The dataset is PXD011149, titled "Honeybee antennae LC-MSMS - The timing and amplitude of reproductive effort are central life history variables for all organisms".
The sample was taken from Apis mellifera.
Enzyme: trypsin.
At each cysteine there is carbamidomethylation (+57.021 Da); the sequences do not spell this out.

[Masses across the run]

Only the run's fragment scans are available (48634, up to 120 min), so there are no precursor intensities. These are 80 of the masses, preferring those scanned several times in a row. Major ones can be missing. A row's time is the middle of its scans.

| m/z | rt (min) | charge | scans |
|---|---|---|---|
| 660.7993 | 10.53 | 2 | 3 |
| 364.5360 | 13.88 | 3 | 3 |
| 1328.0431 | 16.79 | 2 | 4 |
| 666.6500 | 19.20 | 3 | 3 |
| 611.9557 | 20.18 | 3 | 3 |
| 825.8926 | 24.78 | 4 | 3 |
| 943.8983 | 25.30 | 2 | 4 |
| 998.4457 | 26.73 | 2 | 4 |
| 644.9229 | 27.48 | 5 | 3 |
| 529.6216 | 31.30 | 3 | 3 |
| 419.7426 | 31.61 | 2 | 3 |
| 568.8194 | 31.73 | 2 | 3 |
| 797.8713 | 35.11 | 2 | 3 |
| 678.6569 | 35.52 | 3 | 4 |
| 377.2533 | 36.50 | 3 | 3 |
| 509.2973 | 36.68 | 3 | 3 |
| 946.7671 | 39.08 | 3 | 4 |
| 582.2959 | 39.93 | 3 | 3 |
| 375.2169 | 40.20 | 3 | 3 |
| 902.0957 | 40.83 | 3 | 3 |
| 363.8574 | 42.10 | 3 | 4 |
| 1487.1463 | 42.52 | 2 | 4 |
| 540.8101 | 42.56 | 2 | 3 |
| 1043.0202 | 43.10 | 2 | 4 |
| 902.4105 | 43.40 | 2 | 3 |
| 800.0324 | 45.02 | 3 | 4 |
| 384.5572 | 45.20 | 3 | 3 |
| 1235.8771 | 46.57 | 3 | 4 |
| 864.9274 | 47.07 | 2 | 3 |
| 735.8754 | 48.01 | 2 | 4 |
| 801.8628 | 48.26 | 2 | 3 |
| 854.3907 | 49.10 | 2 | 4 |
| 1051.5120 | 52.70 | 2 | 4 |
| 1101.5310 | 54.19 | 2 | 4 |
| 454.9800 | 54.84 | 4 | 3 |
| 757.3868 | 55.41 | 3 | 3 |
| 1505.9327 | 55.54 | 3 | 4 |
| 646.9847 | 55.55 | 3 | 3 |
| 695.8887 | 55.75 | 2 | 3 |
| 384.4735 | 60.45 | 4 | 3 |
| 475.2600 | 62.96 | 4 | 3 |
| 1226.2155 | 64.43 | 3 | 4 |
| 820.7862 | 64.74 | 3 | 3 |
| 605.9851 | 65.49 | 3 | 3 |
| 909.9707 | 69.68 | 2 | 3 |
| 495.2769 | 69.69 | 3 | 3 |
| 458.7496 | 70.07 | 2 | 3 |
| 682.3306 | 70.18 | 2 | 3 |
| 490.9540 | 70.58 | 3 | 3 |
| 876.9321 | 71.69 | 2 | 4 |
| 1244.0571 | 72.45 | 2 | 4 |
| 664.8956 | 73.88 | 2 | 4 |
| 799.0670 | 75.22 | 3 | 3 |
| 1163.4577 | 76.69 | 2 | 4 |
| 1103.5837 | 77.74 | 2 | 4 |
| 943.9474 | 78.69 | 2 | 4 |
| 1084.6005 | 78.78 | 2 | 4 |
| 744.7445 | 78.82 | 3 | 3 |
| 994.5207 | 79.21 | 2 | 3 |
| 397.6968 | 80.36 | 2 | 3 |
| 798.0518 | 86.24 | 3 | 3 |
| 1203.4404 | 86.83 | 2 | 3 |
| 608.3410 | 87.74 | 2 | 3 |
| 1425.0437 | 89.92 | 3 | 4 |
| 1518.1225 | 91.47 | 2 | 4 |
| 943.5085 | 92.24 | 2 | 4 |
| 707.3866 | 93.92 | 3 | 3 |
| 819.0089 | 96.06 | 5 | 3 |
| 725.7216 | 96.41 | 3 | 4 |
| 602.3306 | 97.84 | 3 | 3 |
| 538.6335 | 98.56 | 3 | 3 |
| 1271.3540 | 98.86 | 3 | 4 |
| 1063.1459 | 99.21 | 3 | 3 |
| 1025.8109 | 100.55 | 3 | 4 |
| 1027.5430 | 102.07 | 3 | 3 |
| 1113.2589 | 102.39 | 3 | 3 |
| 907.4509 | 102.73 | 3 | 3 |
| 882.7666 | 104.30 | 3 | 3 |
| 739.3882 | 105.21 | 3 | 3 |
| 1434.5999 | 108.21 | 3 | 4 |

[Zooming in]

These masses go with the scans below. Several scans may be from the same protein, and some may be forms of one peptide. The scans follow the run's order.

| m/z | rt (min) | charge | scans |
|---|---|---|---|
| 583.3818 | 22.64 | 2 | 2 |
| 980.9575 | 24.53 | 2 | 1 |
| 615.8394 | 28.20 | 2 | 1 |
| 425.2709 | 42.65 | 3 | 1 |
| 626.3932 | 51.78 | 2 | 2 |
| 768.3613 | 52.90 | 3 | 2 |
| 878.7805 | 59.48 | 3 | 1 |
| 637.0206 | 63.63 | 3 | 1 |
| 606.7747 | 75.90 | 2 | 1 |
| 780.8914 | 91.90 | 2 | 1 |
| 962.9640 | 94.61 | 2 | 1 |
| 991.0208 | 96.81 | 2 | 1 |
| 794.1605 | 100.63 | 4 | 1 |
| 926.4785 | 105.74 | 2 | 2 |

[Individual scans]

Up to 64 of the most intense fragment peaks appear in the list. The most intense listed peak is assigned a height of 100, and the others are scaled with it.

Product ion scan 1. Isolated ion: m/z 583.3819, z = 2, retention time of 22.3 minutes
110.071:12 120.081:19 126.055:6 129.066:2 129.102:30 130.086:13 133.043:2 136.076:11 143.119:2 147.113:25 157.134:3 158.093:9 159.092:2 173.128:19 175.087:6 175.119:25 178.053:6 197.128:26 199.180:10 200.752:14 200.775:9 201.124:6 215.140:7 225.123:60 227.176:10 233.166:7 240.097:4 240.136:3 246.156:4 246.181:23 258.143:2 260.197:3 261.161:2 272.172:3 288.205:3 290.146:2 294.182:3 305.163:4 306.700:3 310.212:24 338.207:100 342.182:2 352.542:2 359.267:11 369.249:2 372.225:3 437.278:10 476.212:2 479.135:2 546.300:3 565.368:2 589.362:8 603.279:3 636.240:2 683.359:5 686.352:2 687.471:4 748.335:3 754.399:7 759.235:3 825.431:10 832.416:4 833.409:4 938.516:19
Peak assignments: no assignments
Best hit: unknown

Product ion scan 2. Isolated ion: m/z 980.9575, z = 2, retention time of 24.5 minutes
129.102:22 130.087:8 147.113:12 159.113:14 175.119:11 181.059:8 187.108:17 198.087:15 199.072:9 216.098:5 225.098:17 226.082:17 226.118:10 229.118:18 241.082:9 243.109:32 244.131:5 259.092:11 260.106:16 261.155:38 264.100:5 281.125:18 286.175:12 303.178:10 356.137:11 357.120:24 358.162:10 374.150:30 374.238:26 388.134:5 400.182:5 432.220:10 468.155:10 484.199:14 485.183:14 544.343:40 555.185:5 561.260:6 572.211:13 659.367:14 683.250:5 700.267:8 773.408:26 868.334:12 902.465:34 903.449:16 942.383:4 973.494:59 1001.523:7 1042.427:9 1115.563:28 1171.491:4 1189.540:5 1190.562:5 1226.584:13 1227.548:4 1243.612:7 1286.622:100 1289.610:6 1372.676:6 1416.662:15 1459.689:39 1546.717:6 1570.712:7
Peak assignments:
544.343: y5
1459.689: y13
261.155: y2
902.465: y8
243.109: b2
374.150: b3
1115.563: y10
374.238: y3
773.408: y7
357.120: b3-NH3
129.102: y1-H2O
229.118: int. VE
225.098: b2-H2O
226.082: b2-NH3
260.106: int. MQ
198.087: int. QS-H2O
484.199: b4-H2O
659.367: y6
485.183: b4-NH3
572.211: b5-NH3
1226.584: y11-NH3
147.113: y1
356.137: b3-H2O
1042.427: b9-NH3
130.087: y1-NH3
700.267: b6-H2O
1243.612: y11
1001.523: y9
1570.712: y14-NH3
1372.676: y12
244.131: y2-NH3
216.098: int. QS
400.182: int. NDGL
1171.491: b10-NH3
942.383: b8-H2O
Best hit: QNMQSEQNVENDGLLNK
Reliability: 99%
Another precursor seems to contribute: SVVEEEPSEPTTIEEQR/2 at m/z 979.96, with y1 175.119, b2 187.108, b3 286.175, y2 303.178, y3 432.220, y4 561.260, y8 973.494, y11 1286.622

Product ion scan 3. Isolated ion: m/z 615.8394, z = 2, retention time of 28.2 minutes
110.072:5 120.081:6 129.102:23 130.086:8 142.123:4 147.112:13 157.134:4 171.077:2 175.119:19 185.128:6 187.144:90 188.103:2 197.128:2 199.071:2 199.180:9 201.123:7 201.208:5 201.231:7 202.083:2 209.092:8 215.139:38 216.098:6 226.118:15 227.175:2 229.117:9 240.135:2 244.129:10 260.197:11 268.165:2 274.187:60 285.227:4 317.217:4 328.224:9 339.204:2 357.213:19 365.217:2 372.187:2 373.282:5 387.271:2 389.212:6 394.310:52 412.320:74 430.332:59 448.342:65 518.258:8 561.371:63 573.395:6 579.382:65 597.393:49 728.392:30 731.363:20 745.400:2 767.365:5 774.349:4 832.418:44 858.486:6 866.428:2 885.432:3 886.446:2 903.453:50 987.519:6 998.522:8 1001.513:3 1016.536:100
Peak assignments:
1016.536: y9
187.144: a2
274.187: y2
903.453: y8
832.418: y7
215.139: b2
731.363: y6
175.119: y1
328.224: b3
518.258: y4
998.522: y9-H2O
389.212: y3
885.432: y8-H2O
372.187: y3-NH3
197.128: b2-H2O
Best hit: TILATNVEDVR
Reliability: 99%

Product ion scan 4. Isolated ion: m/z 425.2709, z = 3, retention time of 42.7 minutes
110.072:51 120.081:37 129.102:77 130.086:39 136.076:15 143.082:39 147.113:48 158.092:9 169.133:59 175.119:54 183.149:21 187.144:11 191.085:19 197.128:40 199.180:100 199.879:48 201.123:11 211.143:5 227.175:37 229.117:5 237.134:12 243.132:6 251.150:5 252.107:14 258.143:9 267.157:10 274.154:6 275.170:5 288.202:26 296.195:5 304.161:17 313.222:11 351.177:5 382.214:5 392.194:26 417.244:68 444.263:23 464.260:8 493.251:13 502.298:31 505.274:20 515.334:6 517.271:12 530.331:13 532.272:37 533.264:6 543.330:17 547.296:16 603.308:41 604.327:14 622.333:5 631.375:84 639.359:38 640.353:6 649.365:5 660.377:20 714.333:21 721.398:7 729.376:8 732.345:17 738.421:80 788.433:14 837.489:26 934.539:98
Peak assignments:
199.180: a2
934.539: y8
738.421: y6
129.102: y1-H2O
110.072: H immonium
147.113: y1
130.086: y1-NH3
639.359: y5
227.175: b2
502.298: y4
837.489: y7
660.377: int. PVVHNL
547.296: int. PVVHN
493.251: int. HNLQ
258.143: y2-NH3
464.260: int. VHNL
721.398: y6-NH3
622.333: y5-NH3
296.195: int. PVV
275.170: y2
351.177: int. VHN
Best hit: LLIPVVHNLQK
Reliability: 99%
Another precursor seems to contribute: KLAMVEADLER/3 at m/z 425.56, with y1 175.119, y2 304.161, b3 313.222, y3 417.244, b4 444.263, y4 532.272, b5 543.330, y5 603.308

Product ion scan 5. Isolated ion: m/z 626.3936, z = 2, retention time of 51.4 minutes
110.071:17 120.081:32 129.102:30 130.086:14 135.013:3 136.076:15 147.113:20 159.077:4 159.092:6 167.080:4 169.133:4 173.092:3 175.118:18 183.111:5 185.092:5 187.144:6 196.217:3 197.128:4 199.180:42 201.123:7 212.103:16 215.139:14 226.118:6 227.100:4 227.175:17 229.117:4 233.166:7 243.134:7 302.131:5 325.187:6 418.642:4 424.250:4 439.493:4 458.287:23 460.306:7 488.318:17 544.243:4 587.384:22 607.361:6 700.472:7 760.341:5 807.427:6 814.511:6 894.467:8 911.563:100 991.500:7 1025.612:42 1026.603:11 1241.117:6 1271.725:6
Peak assignments:
911.563: y8
199.180: a2
1025.612: y9
587.384: y5
175.118: y1
488.318: y4
227.175: b2
212.103: int. NP
700.472: y6
201.123: int. IS
814.511: y7
325.187: int. INP
183.111: int. IS-H2O
Best hit: IINPNIVLISR
Reliability: 99%

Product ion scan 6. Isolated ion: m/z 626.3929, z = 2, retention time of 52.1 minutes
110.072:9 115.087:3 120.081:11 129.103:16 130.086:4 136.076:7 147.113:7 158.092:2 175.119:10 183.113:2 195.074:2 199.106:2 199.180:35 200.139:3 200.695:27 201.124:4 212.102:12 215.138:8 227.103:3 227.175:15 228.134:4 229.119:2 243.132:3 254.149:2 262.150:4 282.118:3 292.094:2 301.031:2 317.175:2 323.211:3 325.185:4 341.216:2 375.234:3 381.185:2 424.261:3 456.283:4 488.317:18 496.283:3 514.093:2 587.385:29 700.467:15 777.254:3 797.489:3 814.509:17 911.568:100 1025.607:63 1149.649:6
The same precursor as scan 5. The peaks in common include scan 5's b2, y1, y4, y5, y6, y7, y8 and y9.
Peak assignments:
911.568: y8
1025.607: y9
199.180: a2
587.385: y5
488.317: y4
814.509: y7
700.467: y6
227.175: b2
212.102: int. NP
175.119: y1
325.185: int. INP
456.283: y8²⁺
201.124: int. IS
228.134: int. IN
262.150: y2
375.234: y3
797.489: y7-NH3
323.211: b3-H2O
200.139: int. IN-CO
341.216: b3
183.113: int. IS-H2O
158.092: y1-NH3
Best hit: IINPNIVLISR
Reliability: 99%

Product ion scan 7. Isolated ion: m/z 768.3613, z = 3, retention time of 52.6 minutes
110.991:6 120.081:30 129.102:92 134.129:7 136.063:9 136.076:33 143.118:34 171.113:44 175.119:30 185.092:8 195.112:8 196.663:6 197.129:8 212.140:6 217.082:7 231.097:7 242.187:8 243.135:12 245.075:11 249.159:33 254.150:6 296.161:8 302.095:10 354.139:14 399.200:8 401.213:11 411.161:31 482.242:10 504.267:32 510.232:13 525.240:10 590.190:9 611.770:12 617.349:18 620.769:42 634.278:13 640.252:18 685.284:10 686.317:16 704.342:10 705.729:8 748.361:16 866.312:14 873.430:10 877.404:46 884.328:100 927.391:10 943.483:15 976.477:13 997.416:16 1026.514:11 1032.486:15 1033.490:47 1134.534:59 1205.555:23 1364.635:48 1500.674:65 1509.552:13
Peak assignments: no assignments
Best hit: none found

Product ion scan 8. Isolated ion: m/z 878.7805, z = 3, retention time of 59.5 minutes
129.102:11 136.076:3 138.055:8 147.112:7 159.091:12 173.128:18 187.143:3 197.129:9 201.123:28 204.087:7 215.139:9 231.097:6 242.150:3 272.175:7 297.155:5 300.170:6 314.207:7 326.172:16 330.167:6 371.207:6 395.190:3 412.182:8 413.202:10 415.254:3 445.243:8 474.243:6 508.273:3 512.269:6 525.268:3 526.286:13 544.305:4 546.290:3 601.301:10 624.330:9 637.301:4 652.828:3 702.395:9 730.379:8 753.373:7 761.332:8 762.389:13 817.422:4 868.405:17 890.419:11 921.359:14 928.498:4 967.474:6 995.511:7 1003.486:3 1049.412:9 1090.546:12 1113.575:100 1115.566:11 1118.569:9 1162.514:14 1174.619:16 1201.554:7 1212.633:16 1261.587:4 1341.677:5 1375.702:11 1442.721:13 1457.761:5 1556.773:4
Peak assignments:
1090.546: y10
129.102: y1-H2O
890.419: y8
215.139: b2
197.129: b2-H2O
1201.554: y11-NH3
147.112: y1
928.498: b9
395.190: y7²⁺
546.290: y5
187.143: a2
1003.486: y9
Best hit: ITGSLTNIQSSGGTVQSLTQDGLDNK
Reliability: 90%

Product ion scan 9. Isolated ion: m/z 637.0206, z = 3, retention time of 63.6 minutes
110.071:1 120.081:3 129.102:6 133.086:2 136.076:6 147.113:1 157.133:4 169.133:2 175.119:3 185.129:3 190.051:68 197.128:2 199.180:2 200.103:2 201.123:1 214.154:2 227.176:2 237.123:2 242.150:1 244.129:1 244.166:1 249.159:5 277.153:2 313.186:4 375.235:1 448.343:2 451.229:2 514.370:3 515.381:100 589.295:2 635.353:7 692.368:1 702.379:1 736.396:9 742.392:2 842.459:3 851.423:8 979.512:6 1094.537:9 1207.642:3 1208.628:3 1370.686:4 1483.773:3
Peak assignments:
1094.537: b11
979.512: b10
1207.642: b12
175.119: y1
Best hit: IPPGTSPELSDLLMGLLR
Reliability: 40%

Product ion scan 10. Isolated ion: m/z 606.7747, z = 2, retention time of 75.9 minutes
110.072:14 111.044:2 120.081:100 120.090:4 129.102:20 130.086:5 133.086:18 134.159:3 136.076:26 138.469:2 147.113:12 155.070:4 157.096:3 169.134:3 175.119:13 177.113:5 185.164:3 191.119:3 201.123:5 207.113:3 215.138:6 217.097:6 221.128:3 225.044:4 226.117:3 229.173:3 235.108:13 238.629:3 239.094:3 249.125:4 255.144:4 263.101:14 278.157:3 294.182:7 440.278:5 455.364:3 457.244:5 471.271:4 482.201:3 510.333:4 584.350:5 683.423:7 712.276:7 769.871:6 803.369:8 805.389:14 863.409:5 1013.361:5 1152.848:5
Peak assignments:
120.081: F immonium
136.076: Y immonium
129.102: y1-H2O
263.101: b2
235.108: a2
147.113: y1
803.369: y6
294.182: y2
130.086: y1-NH3
457.244: y3
249.125: int. FT
221.128: int. FT-CO
Best hit: FDFTMNYFK
Reliability: 80%

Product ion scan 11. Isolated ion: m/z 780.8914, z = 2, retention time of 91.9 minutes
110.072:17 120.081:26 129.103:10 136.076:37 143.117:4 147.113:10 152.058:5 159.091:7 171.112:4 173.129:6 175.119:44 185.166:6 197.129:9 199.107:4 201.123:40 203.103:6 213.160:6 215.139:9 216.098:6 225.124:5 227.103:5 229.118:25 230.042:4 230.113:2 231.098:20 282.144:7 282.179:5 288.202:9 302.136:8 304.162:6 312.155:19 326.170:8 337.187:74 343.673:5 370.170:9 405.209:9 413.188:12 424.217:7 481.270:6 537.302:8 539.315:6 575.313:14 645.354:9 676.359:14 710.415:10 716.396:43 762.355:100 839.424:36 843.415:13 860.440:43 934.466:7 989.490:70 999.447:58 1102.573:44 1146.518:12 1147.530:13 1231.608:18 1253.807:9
Peak assignments:
989.490: y8
175.119: y1
1102.573: y9
860.440: y7
201.123: a2
229.118: b2
312.155: b3-H2O
1231.608: y10
843.415: y7-NH3
288.202: y2
645.354: y5
Best hit: DLTELENTVEELR
Reliability: 99%

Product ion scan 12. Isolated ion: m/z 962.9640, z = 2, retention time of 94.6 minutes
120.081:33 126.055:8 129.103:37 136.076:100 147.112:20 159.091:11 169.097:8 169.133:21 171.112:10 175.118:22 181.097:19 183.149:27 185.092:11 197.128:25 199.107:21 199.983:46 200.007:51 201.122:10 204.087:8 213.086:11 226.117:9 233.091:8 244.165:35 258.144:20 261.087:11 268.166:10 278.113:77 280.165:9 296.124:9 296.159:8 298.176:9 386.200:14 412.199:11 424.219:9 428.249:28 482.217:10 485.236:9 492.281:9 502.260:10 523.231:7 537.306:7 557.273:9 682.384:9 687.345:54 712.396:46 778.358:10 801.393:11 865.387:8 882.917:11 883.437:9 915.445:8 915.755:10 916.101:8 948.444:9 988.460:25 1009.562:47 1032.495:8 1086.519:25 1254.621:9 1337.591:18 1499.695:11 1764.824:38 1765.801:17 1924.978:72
Peak assignments: no assignments
Best hit: no peptide assigned

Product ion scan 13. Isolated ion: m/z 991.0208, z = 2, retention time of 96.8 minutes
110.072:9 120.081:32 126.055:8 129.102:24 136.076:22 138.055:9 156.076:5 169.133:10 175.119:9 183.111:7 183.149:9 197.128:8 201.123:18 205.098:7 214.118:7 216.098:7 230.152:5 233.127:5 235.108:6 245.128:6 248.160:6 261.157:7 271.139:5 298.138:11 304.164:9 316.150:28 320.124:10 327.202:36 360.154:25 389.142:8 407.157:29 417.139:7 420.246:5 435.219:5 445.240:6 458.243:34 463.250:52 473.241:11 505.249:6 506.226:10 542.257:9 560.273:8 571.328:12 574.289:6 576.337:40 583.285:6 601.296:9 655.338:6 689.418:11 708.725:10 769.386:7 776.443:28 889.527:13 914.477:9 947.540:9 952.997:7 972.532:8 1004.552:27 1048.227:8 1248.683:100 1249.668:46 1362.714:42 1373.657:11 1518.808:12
Peak assignments:
1248.683: y11
463.250: y4
1362.714: y12
576.337: y5
120.081: F immonium
407.157: int. SDFG
776.443: y7
316.150: b3
1004.552: y9
360.154: int. PFD
129.102: y1-H2O
201.123: b2
889.527: y8
1518.808: b14
689.418: y6
473.241: int. PFDL
298.138: b3-H2O
320.124: int. DFG
601.296: b6-H2O
304.164: int. FGV
560.273: int. PFDLS
183.111: b2-H2O
214.118: int. VN
216.098: int. SQ
205.098: int. FG
245.128: int. PF
248.160: y2
445.240: y4-H2O
271.139: int. GVN
230.152: y2-H2O
Best hit: LSDFGVNPFDLSIISQTK
Reliability: 99%

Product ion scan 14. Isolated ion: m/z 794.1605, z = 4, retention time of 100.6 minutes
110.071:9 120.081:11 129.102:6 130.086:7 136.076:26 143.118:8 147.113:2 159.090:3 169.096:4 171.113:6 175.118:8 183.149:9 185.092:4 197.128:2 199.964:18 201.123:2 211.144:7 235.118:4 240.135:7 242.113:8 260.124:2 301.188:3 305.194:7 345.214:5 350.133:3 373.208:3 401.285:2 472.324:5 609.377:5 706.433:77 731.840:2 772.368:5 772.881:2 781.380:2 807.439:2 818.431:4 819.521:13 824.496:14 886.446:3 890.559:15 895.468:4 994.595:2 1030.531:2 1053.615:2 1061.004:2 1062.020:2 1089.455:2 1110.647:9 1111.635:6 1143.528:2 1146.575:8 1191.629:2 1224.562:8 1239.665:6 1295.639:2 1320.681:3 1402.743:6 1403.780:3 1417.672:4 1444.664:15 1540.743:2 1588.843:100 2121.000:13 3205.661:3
Peak assignments: no assignments
Best hit: unassigned

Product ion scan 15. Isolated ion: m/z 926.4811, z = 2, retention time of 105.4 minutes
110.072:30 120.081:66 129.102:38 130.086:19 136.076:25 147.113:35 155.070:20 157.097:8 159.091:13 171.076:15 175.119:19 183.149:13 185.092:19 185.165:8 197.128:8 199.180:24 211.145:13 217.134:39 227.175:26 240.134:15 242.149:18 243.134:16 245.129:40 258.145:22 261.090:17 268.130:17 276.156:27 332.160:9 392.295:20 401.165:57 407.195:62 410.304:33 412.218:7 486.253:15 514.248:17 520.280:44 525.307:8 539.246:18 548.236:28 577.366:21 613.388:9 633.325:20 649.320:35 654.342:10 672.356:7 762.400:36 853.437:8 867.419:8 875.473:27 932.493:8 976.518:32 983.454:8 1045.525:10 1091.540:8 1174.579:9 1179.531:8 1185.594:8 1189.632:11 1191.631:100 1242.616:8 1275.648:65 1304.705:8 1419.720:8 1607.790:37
Peak assignments:
1191.631: y10
120.081: F immonium
407.195: y3
401.165: int. PSTD
520.280: y4
245.129: b2
217.134: a2
129.102: y1-H2O
762.400: y6
147.113: y1
649.320: y5
548.236: b5
276.156: y2
227.175: int. LI
199.180: int. LI-CO
258.145: y2-H2O
185.092: int. PS
130.086: y1-NH3
514.248: int. PSTDI
261.090: int. ME
243.134: int. IE
332.160: b3
1304.705: y11
157.097: int. PS-CO
Best hit: FPSTDISQTLIEIMEK
Reliability: 90%

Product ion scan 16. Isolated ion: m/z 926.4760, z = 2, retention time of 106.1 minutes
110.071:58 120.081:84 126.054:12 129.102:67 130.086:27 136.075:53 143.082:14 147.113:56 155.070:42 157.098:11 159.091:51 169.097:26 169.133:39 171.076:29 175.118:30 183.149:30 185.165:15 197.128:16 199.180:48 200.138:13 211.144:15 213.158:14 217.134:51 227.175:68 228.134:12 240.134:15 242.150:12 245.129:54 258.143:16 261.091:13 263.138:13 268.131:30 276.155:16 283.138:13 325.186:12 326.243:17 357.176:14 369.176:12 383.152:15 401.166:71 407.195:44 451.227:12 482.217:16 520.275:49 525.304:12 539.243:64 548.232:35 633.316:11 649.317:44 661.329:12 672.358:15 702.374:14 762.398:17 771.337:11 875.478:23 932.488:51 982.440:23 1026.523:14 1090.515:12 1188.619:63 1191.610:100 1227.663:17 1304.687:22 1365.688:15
The same precursor as scan 15. The peaks in common include that scan's y1, y2, y3, y4, y5, y6, y10 and y11.
Peak assignments:
1191.610: y10
120.081: F immonium
401.166: int. PSTD
129.102: y1-H2O
147.113: y1
245.129: b2
217.134: a2
520.275: y4
407.195: y3
649.317: y5
548.232: b5
130.086: y1-NH3
875.478: y7
1304.687: y11
762.398: y6
276.155: y2
258.143: y2-H2O
661.329: b6
1090.515: b10
633.316: a6
Best hit: FPSTDISQTLIEIMEK
Reliability: 99%

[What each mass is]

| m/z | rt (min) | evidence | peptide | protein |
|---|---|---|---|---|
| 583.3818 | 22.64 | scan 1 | no label | - |
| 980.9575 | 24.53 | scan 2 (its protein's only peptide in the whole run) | QNMQSEQNVENDGLLNK | DnaJ homolog l(2)tid, mitochondrial (A0A7M7H7L3) (rests on one peptide) |
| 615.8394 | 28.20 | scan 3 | TILATNVEDVR | Mitochondrial import inner membrane translocase subunit TIM50 (A0A7M7R525) |
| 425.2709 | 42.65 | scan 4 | LLIPVVHNLQK | Dipeptidyl peptidase 3 (A0A7M7TFB4) |
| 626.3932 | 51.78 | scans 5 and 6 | IINPNIVLISR | glutaminase (A0A7M7IHL8) |
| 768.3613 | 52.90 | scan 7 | no label | - |
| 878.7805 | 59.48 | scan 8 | ITGSLTNIQSSGGTVQSLTQDGLDNK | Mitochondrial import inner membrane translocase subunit TIM50 (A0A7M7R525) |
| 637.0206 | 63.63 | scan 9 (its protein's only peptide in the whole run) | IPPGTSPELSDLLMGLLR (only a guess) | Serine/threonine-protein kinase unc-51 (A0A7M7RDF0), if the peptide is right (rests on one peptide) |
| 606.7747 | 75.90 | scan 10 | FDFTMNYFK (uncertain) | glutaminase (A0A7M7IHL8), if the peptide is right |
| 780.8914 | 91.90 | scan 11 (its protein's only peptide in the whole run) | DLTELENTVEELR | Uncharacterized protein LOC411277 isoform X1 (A0A7M7GS91) (rests on one peptide) |
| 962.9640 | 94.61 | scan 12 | no label | - |
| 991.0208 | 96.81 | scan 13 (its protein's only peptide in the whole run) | LSDFGVNPFDLSIISQTK | Apolipoprotein D (A0A7M7R3H9) (rests on one peptide) |
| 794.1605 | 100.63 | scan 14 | no label | - |
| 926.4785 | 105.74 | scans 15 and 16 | FPSTDISQTLIEIMEK | Dipeptidyl peptidase 3 (A0A7M7TFB4) |

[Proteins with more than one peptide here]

- Scans 3 and 8: 2 peptides of Mitochondrial import inner membrane translocase subunit TIM50 (408569, A0A7M7R525). These scans cover residues 53-78 and 323-333 of its 387 residues.
- Scans 4, 15 and 16: 2 peptides of Dipeptidyl peptidase 3 (412232, A0A7M7TFB4). These scans cover residues 318-328 and 765-780 of its 790 residues.